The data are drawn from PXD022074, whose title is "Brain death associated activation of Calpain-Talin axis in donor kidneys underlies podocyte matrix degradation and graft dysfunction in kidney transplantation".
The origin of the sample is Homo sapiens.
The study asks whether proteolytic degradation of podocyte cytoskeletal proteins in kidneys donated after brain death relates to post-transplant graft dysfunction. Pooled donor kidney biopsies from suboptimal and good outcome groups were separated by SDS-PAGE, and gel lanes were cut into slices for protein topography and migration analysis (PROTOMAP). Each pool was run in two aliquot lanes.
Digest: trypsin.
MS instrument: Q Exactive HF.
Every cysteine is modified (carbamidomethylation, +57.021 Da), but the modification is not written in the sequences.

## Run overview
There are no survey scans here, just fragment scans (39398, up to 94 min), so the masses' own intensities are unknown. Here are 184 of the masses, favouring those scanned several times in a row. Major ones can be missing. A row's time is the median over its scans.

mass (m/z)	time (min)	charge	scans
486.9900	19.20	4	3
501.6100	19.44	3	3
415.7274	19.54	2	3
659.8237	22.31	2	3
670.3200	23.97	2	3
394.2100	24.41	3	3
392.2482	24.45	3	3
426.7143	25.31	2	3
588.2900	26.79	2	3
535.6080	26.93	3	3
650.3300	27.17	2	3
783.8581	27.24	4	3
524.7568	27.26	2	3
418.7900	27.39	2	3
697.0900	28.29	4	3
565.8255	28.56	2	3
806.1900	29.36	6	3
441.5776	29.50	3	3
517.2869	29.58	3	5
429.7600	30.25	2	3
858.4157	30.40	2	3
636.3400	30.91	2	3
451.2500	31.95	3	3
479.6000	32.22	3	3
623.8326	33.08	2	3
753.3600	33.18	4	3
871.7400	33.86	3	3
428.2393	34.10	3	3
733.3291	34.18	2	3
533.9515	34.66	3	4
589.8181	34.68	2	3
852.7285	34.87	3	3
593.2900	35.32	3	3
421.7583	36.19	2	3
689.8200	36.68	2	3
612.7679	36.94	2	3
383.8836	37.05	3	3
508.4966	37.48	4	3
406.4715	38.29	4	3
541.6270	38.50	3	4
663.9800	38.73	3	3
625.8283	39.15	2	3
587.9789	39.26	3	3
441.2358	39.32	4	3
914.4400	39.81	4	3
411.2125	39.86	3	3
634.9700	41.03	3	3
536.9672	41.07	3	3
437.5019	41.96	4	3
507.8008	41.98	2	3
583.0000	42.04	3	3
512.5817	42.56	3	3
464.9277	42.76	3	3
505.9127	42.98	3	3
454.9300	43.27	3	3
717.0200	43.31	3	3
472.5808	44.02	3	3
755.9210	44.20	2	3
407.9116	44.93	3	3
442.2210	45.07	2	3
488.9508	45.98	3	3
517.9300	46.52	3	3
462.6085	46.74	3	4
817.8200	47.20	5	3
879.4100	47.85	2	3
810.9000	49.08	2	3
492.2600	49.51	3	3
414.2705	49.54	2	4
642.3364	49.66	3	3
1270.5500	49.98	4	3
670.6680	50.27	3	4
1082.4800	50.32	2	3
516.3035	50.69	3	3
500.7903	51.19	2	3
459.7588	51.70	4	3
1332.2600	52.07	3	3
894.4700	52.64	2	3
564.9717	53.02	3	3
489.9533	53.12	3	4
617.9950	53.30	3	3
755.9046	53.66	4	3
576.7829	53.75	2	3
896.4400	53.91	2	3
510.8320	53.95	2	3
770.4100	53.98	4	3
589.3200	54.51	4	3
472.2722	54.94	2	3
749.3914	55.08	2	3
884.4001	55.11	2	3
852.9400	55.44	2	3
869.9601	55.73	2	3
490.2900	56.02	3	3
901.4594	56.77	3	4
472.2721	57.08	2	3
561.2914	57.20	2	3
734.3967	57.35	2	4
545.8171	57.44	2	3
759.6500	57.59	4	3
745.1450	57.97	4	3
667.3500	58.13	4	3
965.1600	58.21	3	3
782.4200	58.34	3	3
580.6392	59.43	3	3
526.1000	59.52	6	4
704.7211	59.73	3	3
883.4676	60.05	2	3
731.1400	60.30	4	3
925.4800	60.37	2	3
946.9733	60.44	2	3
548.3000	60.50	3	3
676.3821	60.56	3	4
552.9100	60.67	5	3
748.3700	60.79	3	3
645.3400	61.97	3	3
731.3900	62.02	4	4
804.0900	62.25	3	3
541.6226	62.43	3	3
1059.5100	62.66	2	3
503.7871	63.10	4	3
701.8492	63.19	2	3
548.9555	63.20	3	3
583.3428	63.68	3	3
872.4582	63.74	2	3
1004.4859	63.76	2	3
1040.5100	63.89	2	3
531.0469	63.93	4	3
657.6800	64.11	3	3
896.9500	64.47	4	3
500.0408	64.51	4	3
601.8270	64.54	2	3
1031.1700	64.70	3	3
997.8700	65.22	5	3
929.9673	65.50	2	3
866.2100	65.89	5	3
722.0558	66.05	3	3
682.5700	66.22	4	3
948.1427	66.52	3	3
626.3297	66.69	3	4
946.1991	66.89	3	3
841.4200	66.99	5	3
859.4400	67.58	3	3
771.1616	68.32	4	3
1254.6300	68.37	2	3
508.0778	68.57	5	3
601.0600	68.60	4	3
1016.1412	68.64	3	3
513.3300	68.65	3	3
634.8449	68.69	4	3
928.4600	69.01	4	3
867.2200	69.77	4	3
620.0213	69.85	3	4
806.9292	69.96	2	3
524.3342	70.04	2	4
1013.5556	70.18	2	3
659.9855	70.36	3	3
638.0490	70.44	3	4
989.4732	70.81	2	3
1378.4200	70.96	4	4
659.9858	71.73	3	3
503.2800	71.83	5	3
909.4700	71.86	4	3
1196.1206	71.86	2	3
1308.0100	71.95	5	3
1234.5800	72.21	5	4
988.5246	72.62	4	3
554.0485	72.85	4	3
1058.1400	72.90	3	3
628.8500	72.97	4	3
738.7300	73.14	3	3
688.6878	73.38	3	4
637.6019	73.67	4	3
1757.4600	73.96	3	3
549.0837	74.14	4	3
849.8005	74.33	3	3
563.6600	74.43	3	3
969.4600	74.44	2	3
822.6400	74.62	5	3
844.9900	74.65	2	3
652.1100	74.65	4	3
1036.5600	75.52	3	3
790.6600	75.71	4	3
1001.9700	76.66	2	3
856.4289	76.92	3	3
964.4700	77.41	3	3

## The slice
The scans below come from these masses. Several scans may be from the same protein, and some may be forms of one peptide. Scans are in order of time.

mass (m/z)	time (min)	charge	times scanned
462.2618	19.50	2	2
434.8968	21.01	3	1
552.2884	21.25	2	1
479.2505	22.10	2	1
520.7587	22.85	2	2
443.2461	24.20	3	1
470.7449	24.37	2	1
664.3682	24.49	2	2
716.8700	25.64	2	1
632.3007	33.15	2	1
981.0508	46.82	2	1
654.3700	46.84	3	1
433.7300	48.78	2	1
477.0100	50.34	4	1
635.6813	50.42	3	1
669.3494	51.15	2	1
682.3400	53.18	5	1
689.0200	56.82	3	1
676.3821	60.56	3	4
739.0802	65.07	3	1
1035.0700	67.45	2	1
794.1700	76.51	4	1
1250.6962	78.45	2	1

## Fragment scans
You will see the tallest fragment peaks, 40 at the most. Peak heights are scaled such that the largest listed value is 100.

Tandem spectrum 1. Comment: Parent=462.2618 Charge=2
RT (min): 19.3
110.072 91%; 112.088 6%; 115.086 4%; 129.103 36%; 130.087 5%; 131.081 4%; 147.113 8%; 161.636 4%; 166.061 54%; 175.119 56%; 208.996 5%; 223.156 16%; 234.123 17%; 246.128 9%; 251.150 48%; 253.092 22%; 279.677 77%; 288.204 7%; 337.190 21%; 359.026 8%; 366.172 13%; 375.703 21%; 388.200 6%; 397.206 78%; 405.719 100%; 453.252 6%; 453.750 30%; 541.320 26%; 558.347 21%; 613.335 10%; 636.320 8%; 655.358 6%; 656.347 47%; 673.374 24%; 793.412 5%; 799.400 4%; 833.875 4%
Peaks accounted for:
175.12,y1 +R
288.20,y2 +I
558.35,y4 +NR
279.68,y4++
673.37,y5 +D
337.19,y5++
405.72,y6++ +H
251.15,b2 +IH
366.17,b3 +D
636.32,b5 +NR
541.32,y4-NH3
655.36,y5-H2O
656.35,y5-NH3
793.41,y6-NH3
397.21,y6-NH3++
223.16,a2
453.25,precursor-H2O++
453.75,precursor-NH3++
253.09,internal-HD
110.07,imm(H)
112.09,imm(R-NH3)
Ranked matches: {"IHDNRIR": 0.98}

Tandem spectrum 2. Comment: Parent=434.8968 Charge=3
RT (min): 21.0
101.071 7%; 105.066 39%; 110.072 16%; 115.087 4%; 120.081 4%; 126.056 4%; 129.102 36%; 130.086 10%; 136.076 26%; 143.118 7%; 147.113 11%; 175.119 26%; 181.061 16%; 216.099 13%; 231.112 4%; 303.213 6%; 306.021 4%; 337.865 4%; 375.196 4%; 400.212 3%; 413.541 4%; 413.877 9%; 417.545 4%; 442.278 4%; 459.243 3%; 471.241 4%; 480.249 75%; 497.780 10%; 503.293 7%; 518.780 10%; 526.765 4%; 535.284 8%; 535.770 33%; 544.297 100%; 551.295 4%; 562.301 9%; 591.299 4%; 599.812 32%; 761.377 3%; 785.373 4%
Peaks accounted for:
147.11,y1 +K
303.21,y2 +R
503.29,y4 +AE
761.38,y6 +EE
459.24,y7++ +R
544.30,y9++ +GL
216.10,b2 +SQ
129.10,y1-H2O
130.09,y1-NH3
599.81,y10-NH3++
101.07,imm(Q)
Ranked matches: {"SQGLREEAERK": 0.99}

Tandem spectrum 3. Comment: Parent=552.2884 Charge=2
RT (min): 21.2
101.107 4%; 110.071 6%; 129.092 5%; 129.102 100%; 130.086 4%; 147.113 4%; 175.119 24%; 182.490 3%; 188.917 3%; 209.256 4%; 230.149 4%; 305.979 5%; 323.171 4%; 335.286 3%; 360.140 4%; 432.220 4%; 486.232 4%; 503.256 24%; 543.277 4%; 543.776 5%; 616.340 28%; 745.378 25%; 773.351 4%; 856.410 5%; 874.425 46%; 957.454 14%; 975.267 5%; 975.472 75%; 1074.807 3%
Peaks accounted for:
175.12,y1 +R
432.22,y3 +QE
503.26,y4 +A
616.34,y5 +I
745.38,y6 +E
874.43,y7 +E
975.47,y8 +T
230.15,b2 +KT
486.23,y4-NH3
856.41,y7-H2O
957.45,y8-H2O
101.11,a1
543.28,precursor-H2O++
543.78,precursor-NH3++
360.14,internal-TEE
Ranked matches: {"KTEEIAQER": 0.99}

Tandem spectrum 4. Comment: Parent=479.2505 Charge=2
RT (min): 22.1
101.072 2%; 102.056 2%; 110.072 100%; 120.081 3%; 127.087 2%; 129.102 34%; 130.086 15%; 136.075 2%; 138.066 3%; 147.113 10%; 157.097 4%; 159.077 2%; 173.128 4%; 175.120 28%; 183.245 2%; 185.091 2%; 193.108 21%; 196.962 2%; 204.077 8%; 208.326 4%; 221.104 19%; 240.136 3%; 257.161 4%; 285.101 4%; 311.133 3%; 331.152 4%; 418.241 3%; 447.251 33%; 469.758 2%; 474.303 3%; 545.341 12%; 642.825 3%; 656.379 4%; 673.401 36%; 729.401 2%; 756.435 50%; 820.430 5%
Peaks accounted for:
175.12,y1 +R
474.30,y4 +SLV
545.34,y5 +A
673.40,y6 +Q
820.43,y7 +M[+15.9949]
285.10,b2 +HM[+15.9949]
257.16,y2-NH3
656.38,y6-NH3
756.44,y7-CH4SO
221.10,b2-CH4SO
447.25,precursor-CH4SO++
159.08,internal-AS
101.07,imm(Q)
110.07,imm(H)
Ranked matches: {"HM[+15.9949]QASLVR": 0.99}

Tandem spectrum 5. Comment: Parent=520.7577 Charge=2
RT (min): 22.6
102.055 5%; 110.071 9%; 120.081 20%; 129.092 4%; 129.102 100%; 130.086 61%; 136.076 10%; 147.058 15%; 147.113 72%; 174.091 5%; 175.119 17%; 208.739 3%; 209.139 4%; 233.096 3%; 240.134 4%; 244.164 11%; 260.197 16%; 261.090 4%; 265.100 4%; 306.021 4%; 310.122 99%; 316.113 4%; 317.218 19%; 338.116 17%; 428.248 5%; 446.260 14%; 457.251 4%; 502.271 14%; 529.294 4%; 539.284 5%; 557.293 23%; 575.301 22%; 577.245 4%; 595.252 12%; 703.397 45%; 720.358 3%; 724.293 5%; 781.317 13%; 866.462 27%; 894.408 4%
Peaks accounted for:
147.11,y1 +K
260.20,y2 +L
317.22,y3 +G
446.26,y4 +E
595.25,b5
724.29,b6 +E
781.32,b7 +G
894.41,b8 +L
129.10,y1-H2O
130.09,y1-NH3
428.25,y4-H2O
577.25,b5-H2O
102.06,imm(E)
136.08,imm(Y)
Ranked matches: {"CYLASEGLK": 0.95}

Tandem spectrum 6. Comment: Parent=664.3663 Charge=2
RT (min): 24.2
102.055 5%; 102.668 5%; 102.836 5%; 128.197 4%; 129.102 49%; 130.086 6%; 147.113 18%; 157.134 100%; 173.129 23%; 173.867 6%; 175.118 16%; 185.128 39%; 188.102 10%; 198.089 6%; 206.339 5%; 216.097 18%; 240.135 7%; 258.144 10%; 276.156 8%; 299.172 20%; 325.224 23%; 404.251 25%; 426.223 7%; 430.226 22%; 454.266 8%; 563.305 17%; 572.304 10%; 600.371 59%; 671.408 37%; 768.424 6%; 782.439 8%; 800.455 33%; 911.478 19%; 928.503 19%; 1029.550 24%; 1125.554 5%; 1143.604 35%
Peaks accounted for:
147.11,y1 +K
276.16,y2 +E
404.25,y3 +K
600.37,y5 +PV
671.41,y6 +A
800.46,y7 +E
928.50,y8 +Q
1029.55,y9 +T
1143.60,y10 +N
572.30,y10++
185.13,b2 +AI
299.17,b3 +N
129.10,y1-H2O
130.09,y1-NH3
258.14,y2-H2O
782.44,y7-H2O
911.48,y8-NH3
563.31,y10-H2O++
157.13,a2
188.10,internal-NT-CO
198.09,internal-NT-H2O
216.10,internal-NT
325.22,internal-PVK
454.27,internal-PVKE
102.06,imm(E)
Ranked matches: {"AINTQEAPVKEK": 0.99}

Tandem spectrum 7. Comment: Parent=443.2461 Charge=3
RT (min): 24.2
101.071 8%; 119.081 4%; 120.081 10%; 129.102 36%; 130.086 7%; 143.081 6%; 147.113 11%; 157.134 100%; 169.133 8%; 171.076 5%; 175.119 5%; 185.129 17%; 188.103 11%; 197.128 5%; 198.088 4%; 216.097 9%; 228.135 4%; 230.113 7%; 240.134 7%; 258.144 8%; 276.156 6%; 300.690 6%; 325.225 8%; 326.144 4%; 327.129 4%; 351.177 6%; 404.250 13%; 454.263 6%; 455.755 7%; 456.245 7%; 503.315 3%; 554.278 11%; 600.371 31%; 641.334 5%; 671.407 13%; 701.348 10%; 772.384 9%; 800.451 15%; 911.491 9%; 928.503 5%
Same neutral mass as scan 6, at another charge and at about the same time. Shared peaks include that scan's b2, y1, y2, y3, y5, y6, y7 and y8.
Peaks accounted for:
147.11,y1 +K
276.16,y2 +E
404.25,y3 +K
503.32,y4 +V
600.37,y5 +P
300.69,y5++
671.41,y6 +A
800.45,y7 +E
928.50,y8 +Q
185.13,b2 +AI
129.10,y1-H2O
130.09,y1-NH3
258.14,y2-H2O
911.49,y8-NH3
455.76,y8-H2O++
456.25,y8-NH3++
157.13,a2
169.13,internal-PV-CO
188.10,internal-NT-CO
197.13,internal-PV
198.09,internal-NT-H2O
216.10,internal-NT
228.14,internal-IN
230.11,internal-TQ
325.23,internal-PVK
454.26,internal-PVKE
101.07,imm(Q)
Ranked matches: {"AINTQEAPVKEK": 0.99}

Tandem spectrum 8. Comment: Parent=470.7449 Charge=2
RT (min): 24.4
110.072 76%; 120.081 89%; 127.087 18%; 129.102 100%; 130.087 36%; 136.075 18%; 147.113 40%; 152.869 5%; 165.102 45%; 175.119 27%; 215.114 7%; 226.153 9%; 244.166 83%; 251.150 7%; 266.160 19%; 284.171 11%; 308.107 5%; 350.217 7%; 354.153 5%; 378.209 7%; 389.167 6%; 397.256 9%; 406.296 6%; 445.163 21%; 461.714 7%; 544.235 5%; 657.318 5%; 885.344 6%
Peaks accounted for:
147.11,y1 +K
284.17,y2 +H
397.26,y3 +L
308.11,b2 +FC
445.16,b3 +H
544.24,b4 +V
657.32,b5 +L
129.10,y1-H2O
130.09,y1-NH3
266.16,y2-H2O
251.15,internal-LH
350.22,internal-HVL
110.07,imm(H)
120.08,imm(F)
Ranked matches: {"FCHVLHK": 0.99}

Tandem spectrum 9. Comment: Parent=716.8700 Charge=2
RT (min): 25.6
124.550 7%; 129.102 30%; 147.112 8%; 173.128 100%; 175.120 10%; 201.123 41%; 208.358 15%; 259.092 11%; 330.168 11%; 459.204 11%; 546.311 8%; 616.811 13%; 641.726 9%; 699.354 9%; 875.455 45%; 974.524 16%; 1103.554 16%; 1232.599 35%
Peaks accounted for:
147.11,y1 +K
875.46,y7
974.52,y8 +V
1103.55,y9 +E
1232.60,y10 +E
616.81,y10++
201.12,b2 +TV
330.17,b3 +E
459.20,b4 +E
129.10,y1-H2O
173.13,a2
259.09,internal-EE
Ranked matches: {"TVEEVTVERNEK": 0.90}

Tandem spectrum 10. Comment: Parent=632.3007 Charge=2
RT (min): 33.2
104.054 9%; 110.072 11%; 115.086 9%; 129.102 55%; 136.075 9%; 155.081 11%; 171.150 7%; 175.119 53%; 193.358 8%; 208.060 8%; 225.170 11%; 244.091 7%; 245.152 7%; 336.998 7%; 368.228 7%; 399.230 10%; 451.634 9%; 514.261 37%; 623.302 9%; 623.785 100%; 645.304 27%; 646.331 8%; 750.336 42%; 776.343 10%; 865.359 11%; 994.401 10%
Peaks accounted for:
175.12,y1 +R
750.34,y6
865.36,y7 +D
994.40,y8 +E
399.23,b3 +RIE
514.26,b4 +D
645.30,b5 +M
776.34,b6 +M
623.30,precursor-H2O++
623.79,precursor-NH3++
104.05,imm(M)
Ranked matches: {"RIEDMMNQAR": 0.99}

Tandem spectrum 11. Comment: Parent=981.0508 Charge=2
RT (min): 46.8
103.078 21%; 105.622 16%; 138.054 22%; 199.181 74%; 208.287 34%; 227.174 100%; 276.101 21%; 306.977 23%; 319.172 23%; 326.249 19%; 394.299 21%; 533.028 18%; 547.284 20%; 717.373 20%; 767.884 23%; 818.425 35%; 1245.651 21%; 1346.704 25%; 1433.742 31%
Peaks accounted for:
319.17,y3 +SGR
547.28,y5 +VE
1245.65,y11
1346.70,y12 +T
1433.74,y13 +S
717.37,y13++
818.43,y15++ +TT
227.17,b2 +LL
326.25,b3 +V
199.18,a2
Ranked matches: {"LLVTTSTSLQKEIVESGR": 0.90}

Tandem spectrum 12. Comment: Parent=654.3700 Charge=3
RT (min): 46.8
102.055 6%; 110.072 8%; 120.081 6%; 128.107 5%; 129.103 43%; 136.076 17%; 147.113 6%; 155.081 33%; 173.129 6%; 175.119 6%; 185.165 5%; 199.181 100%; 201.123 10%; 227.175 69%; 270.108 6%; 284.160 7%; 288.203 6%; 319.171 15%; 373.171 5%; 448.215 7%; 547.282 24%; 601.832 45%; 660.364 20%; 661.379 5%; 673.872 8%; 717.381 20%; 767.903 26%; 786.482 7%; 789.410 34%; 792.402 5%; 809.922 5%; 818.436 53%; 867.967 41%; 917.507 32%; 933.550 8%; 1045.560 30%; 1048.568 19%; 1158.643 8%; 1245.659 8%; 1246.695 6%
The same neutral mass as scan 11, in a different charge state and at about the same time. The peaks in common include that scan's b2, y3, y5, y11, y13++ and y15++.
Peaks accounted for:
175.12,y1 +R
319.17,y3 +SG
448.22,y4 +E
547.28,y5 +V
660.36,y6 +I
789.41,y7 +E
917.51,y8 +K
1045.56,y9 +Q
1158.64,y10 +L
1245.66,y11 +S
673.87,y12++ +T
717.38,y13++ +S
767.90,y14++ +T
818.44,y15++ +T
867.97,y16++ +V
227.18,b2 +LL
809.92,y15-NH3++
199.18,a2
173.13,internal-VT-CO
201.12,internal-VT
373.17,internal-VESG
102.06,imm(E)
Ranked matches: {"LLVTTSTSLQKEIVESGR": 0.99}

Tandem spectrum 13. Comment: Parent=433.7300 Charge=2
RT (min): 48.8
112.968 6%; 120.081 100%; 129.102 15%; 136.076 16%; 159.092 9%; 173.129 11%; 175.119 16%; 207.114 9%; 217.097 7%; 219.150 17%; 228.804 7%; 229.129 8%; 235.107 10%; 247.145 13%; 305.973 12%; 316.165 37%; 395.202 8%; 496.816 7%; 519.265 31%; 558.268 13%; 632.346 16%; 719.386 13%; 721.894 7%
Peaks accounted for:
175.12,y1 +R
519.27,y4 +SWA
632.35,y5 +I
719.39,y6 +S
235.11,b2 +FS
229.13,y2-NH3
217.10,b2-H2O
207.11,a2
120.08,imm(F)
159.09,imm(W)
Ranked matches: {"FSISWAR": 0.98}

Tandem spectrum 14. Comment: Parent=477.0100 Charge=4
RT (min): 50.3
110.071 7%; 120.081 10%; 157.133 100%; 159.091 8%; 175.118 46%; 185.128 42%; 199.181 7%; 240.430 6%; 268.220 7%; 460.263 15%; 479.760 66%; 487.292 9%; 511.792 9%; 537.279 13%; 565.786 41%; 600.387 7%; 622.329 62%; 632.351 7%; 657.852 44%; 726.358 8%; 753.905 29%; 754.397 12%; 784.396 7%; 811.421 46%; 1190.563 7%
Peaks accounted for:
175.12,y1 +R
487.29,y4 +AQL
600.39,y5 +L
511.79,y8++ +RHE
753.91,y12++
811.42,y13++ +D
185.13,b2 +AL
157.13,a2
110.07,imm(H)
Ranked matches: {"ALVDNEQLRHELAQLR": 0.90}

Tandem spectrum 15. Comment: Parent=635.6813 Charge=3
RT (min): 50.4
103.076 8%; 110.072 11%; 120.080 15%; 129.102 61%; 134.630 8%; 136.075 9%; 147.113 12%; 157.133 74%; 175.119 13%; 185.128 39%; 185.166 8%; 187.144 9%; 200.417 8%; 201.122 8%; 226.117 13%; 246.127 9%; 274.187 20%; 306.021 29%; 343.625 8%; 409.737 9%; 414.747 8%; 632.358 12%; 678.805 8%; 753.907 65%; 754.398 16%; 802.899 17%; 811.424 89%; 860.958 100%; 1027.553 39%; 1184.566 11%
Same neutral mass as scan 14, in a different charge state and at about the same time. Recurring here: that scan's b2, y1, y12++ and y13++.
Peaks accounted for:
175.12,y1 +R
753.91,y12++
811.42,y13++ +D
860.96,y14++ +V
185.13,b2 +AL
157.13,a2
110.07,imm(H)
Ranked matches: {"ALVDNEQLRHELAQLR": 0.90}

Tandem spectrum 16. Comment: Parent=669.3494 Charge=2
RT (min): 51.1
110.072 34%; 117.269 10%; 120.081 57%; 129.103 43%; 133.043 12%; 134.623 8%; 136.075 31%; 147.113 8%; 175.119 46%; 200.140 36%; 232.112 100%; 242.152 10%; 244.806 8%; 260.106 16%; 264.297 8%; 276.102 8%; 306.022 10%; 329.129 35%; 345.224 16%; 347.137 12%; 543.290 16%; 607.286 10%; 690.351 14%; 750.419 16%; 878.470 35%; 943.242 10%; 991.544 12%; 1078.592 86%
Peaks accounted for:
175.12,y1 +R
345.22,y3 +AV
750.42,y6 +YLE
878.47,y7 +Q
991.54,y8 +I
1078.59,y9 +S
260.11,b2 +CV
347.14,b3 +S
329.13,b3-H2O
133.04,a1
232.11,a2
242.15,internal-IQ
136.08,imm(Y)
Ranked matches: {"CVSIQYLEAVR": 0.99}

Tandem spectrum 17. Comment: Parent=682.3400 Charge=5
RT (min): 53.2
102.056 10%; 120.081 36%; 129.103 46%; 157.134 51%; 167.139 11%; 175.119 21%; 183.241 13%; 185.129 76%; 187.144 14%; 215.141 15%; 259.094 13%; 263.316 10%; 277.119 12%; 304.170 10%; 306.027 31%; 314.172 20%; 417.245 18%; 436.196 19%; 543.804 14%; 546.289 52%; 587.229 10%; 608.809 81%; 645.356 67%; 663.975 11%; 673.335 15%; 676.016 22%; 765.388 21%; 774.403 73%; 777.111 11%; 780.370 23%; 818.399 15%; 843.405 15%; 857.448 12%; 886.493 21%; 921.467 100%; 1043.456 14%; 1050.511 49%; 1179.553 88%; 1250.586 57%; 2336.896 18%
Peaks accounted for:
175.12,y1 +R
436.20,y3 +TC
608.81,y10++
765.39,y13++ +PTD
857.45,y15++ +LA
780.37,y22+++
314.17,b6++
843.41,b8 +DT
120.08,imm(F)
Ranked matches: {"FSHLAADTIIN[+0.9840]GGATSHLAPTDPADRLIDTCR": 0.70, "FSHLAADTIINGGATSHLAPTDPADRLIDTCR with an M+1 precursor": 0.20}

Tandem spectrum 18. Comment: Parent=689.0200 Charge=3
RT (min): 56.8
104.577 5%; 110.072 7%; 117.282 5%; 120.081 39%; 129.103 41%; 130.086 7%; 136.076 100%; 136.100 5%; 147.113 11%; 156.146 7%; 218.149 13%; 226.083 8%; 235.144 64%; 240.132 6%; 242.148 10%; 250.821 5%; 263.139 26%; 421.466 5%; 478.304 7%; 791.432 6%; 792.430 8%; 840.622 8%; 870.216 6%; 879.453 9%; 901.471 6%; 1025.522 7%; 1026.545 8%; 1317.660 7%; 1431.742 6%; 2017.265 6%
Peaks accounted for: none made
Ranked matches: unassigned

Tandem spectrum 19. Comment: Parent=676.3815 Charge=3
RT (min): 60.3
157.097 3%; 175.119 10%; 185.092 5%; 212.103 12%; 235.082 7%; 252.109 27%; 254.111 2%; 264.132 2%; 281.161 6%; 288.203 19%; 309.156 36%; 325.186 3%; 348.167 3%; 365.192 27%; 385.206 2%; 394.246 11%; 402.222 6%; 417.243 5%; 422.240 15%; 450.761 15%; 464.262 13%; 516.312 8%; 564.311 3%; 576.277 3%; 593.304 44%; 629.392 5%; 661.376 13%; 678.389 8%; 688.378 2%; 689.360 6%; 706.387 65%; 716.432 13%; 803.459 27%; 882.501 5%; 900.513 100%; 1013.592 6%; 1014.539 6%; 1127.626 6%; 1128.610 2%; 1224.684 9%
Peaks accounted for:
175.12,y1 +R
288.20,y2 +L
417.24,y3 +E
516.31,y4 +V
629.39,y5 +L
716.43,y6 +S
803.46,y7 +S
900.51,y8 +P
450.76,y8++
1013.59,y9 +L
661.38,y12++ +PPN
252.11,b2 +NH
365.19,b3 +L
464.26,b4 +V
593.30,b5 +E
706.39,b6 +I
402.22,b7++ +P
1014.54,b9 +PN
1127.63,b10 +L
564.31,b10++
1224.68,b11 +P
882.50,y8-H2O
235.08,b2-NH3
348.17,b3-NH3
576.28,b5-NH3
688.38,b6-H2O
689.36,b6-NH3
678.39,a6
157.10,internal-PS-CO
185.09,internal-PS
212.10,internal-PN
309.16,internal-PPN
325.19,internal-PNL
385.21,internal-LPSS
422.24,internal-IPPN
Ranked matches: {"NHLVEIPPNLPSSLVELR": 0.99}

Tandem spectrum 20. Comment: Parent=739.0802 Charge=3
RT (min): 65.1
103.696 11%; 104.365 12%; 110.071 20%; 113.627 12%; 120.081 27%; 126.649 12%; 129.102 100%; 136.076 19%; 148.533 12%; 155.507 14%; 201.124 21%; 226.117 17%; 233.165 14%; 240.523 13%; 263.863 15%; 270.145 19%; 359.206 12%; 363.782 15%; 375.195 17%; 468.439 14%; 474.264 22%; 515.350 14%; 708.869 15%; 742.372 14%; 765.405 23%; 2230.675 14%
Peaks accounted for:
375.20,y3 +NNK
474.26,y4 +V
708.87,b12++
765.41,b13++ +L
129.10,y1-H2O
226.12,b2-H2O
110.07,imm(H)
120.08,imm(F)
136.08,imm(Y)
Ranked matches: {"KDDFKGLQHLYALVLVNNK": 0.60, "other": 0.40}

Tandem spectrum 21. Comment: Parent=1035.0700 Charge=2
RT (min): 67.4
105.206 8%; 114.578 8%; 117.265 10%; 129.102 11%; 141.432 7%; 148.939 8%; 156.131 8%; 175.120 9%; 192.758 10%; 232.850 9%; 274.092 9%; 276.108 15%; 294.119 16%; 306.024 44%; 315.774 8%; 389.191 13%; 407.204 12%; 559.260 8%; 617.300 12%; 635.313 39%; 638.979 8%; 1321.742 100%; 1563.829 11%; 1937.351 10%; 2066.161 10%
Peaks accounted for:
175.12,y1 +R
1321.74,y12
294.12,b2 +[+42.0106]-NH
407.20,b3 +L
635.31,b5 +VE
276.11,b2-H2O
389.19,b3-H2O
617.30,b5-H2O
Ranked matches: {"[+42.0106]-NHLVEIPPNLPSSLVELR": 0.35, "other": 0.65}

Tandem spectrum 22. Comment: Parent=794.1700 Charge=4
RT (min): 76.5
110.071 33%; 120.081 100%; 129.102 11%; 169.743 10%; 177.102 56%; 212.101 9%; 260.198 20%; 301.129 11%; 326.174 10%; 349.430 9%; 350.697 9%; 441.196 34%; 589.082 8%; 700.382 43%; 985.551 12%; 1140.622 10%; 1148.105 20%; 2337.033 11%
Peaks accounted for:
260.20,y2 +LK
700.38,y6
350.70,y6++
1140.62,y10
129.10,y1-H2O
177.10,a2
301.13,internal-YH
441.20,internal-PDLD
110.07,imm(H)
120.08,imm(F)
Ranked matches: {"GFFNIYHPLDPVAYRLEPMIVPDLDLK with an M+1 precursor": 0.50, "GFFN[+0.9840]IYHPLDPVAYRLEPMIVPDLDLK": 0.05, "other": 0.45}

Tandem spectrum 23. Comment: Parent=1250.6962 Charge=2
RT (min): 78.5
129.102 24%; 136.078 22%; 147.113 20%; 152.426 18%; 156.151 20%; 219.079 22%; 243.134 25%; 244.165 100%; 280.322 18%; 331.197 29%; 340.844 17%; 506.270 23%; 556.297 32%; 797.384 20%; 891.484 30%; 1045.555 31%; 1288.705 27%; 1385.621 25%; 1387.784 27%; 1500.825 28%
Peaks accounted for:
147.11,y1 +K
244.17,y2 +P
331.20,y3 +S
891.48,y9
1288.71,y13
1387.78,y14 +V
243.13,b2 +EI
129.10,y1-H2O
Ranked matches: {"EIGLVSACGIIVGNIIGSGIFVSPK": 0.90}

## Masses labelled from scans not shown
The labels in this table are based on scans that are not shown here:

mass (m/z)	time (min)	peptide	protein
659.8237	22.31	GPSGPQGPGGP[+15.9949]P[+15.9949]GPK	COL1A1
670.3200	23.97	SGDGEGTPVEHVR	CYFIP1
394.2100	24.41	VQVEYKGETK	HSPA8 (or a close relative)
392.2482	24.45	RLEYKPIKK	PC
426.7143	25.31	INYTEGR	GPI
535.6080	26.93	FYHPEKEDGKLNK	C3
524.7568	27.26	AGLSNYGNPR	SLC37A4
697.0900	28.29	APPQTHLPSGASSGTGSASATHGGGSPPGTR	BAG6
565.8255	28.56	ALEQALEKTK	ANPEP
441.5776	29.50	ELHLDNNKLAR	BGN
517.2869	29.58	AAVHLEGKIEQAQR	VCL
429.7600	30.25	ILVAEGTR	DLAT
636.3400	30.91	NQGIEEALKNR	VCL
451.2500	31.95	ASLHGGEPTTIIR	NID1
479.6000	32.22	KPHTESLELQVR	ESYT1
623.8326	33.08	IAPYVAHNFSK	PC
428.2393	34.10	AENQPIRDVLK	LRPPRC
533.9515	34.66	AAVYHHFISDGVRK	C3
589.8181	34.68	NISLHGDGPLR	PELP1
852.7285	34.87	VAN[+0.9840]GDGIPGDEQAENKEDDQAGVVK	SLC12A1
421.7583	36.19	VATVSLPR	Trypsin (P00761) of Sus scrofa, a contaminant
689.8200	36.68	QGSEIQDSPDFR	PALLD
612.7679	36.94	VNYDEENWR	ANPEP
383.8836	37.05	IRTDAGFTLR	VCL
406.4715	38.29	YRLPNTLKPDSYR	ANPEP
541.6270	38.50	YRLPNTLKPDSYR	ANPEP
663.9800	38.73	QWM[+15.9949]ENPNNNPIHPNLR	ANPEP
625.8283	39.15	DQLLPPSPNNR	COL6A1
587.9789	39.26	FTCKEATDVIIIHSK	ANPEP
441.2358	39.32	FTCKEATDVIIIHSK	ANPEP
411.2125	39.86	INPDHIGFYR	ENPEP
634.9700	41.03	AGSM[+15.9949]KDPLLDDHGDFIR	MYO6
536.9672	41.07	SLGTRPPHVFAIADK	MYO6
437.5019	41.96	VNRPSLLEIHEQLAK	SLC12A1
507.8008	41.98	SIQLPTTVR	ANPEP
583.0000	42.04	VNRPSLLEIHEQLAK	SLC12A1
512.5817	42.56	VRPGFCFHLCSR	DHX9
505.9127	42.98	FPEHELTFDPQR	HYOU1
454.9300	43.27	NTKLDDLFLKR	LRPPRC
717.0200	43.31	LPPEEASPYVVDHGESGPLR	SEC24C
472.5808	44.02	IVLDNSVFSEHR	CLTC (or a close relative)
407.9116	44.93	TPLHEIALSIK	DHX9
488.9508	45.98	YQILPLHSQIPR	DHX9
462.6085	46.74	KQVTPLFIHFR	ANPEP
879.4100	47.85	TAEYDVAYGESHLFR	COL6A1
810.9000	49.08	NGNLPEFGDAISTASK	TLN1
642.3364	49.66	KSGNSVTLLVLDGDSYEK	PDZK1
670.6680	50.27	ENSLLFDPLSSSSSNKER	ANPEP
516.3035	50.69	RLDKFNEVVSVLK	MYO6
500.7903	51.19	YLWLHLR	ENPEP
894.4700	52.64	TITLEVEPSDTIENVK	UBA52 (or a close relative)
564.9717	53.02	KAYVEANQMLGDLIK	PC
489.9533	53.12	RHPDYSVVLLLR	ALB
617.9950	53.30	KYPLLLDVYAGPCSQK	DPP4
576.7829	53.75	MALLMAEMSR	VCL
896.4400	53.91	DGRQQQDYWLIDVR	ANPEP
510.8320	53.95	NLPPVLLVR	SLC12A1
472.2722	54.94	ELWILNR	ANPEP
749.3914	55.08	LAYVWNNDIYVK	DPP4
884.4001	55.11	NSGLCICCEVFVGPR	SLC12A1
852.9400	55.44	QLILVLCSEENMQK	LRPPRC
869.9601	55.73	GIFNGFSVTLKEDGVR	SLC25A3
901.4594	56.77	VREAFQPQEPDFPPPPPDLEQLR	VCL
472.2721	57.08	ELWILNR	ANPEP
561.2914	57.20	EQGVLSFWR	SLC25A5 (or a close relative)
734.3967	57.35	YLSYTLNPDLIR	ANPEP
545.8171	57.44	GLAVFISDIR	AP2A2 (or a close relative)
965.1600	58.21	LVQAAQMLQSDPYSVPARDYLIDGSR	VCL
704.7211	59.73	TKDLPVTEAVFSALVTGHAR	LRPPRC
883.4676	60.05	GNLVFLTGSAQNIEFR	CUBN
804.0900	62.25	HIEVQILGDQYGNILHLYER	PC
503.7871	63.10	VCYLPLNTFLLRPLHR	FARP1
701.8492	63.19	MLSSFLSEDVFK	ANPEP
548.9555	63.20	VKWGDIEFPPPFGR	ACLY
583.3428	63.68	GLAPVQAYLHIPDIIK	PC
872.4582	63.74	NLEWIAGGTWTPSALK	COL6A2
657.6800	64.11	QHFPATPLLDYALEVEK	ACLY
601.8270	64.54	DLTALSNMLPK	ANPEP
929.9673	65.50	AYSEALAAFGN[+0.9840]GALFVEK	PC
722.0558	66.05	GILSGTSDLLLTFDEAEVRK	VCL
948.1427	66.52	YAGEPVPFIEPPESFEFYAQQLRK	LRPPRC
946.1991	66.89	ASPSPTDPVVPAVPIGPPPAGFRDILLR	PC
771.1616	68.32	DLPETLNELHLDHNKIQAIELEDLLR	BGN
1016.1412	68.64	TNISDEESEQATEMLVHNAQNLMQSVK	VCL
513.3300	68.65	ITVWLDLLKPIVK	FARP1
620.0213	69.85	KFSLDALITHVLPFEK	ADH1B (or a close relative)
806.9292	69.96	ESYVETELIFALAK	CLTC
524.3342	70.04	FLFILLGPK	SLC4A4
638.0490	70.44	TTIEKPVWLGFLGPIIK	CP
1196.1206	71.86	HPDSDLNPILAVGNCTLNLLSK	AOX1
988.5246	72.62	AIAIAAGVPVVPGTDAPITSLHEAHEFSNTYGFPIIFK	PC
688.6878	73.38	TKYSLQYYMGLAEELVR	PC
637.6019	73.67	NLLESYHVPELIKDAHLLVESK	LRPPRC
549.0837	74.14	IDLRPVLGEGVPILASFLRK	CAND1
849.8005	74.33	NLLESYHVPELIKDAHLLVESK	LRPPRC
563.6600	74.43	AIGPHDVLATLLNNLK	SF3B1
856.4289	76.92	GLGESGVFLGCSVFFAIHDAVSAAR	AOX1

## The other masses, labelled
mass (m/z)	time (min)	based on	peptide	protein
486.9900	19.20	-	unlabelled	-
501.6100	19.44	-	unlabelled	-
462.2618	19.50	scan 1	IHDNRIR	BGN
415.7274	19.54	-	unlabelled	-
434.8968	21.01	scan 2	SQGLREEAERK	HIP1R
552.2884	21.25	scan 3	KTEEIAQER	KIF13B (or a close relative)
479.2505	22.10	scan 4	HM[+15.9949]QASLVR	HIP1R
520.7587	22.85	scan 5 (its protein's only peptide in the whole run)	CYLASEGLK	CLEC3A (rests on one peptide)
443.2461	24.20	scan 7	AINTQEAPVKEK	HIP1R
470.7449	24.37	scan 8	FCHVLHK	HIP1R
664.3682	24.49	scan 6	AINTQEAPVKEK	HIP1R
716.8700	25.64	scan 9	TVEEVTVERNEK	TJP1
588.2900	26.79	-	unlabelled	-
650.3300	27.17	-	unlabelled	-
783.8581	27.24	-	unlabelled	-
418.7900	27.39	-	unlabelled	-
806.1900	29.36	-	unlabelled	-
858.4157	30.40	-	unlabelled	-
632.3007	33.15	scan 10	RIEDMMNQAR	HIP1R
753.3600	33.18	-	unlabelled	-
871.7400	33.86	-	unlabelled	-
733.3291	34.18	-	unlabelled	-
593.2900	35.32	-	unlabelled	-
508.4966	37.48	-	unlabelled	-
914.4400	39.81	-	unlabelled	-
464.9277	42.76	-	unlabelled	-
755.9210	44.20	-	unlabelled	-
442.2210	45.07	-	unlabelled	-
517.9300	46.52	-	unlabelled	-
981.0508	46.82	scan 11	LLVTTSTSLQKEIVESGR	HIP1R
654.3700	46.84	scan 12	LLVTTSTSLQKEIVESGR	HIP1R
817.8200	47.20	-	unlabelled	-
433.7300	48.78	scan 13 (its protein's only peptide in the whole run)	FSISWAR	KL (rests on one peptide)
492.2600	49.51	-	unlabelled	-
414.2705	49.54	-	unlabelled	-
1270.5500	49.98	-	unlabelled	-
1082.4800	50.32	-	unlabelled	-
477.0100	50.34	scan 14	ALVDNEQLRHELAQLR	HIP1R
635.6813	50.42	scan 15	ALVDNEQLRHELAQLR	HIP1R
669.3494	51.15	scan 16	CVSIQYLEAVR	ACY1
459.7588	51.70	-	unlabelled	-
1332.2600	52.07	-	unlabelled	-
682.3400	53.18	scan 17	FSHLAADTIIN[+0.9840]GGATSHLAPTDPADRLIDTCR (uncertain)	HIP1R
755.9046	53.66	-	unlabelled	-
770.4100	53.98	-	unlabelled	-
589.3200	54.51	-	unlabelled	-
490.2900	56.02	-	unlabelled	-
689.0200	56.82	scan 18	unlabelled	-
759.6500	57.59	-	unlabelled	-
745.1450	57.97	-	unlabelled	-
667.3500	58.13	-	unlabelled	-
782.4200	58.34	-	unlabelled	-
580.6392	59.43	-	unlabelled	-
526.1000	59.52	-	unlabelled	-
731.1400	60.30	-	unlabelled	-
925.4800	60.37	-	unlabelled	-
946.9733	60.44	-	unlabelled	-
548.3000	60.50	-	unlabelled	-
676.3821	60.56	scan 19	NHLVEIPPNLPSSLVELR	BGN
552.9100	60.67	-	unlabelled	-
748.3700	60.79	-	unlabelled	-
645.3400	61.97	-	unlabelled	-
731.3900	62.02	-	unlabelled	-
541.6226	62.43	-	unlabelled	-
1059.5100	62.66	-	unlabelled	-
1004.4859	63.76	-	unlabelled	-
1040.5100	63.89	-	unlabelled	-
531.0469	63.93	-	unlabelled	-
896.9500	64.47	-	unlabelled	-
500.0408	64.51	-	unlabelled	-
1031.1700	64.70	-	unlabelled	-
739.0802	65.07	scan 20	KDDFKGLQHLYALVLVNNK (uncertain)	BGN, if the peptide is right
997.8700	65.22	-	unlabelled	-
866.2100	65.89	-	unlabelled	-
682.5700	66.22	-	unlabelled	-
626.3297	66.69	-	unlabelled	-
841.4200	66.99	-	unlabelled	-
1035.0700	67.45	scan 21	[+42.0106]-NHLVEIPPNLPSSLVELR (only a guess)	BGN, if the peptide is right
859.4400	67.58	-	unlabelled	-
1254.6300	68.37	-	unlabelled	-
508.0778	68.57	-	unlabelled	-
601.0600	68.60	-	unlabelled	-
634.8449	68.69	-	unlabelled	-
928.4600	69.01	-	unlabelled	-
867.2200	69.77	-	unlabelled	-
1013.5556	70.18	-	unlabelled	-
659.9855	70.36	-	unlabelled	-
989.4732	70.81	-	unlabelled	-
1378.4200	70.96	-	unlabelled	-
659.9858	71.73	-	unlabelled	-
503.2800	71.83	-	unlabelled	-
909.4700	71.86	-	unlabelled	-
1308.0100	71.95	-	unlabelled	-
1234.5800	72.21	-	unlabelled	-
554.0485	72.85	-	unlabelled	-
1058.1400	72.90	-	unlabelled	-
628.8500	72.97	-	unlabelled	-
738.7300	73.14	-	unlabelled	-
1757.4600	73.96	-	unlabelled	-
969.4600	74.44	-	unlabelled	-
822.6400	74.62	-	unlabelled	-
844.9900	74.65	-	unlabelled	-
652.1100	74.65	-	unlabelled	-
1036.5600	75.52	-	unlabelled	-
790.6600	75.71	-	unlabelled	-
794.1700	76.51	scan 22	GFFNIYHPLDPVAYRLEPMIVPDLDLK with an M+1 precursor (uncertain)	SEC23IP, if the peptide is right
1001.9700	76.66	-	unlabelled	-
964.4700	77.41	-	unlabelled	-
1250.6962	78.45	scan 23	EIGLVSACGIIVGNIIGSGIFVSPK	SLC7A8

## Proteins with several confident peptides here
- Scans 1 and 19: 2 peptides of Biglycan (BGN, P21810). These scans cover residues 148-172 of its 368 residues. Scans 20 and 21 may belong here too.
- Scans 2, 4, 6, 7, 8, 10, 11, 12, 14, 15 and 17: 8 peptides of Huntingtin-interacting protein 1-related protein (HIP1R, O75146). These scans cover residues 38-49, 86-92, 405-420, 429-439, 695-726, 747-754, 800-809 and 836-853 of its 1068 residues.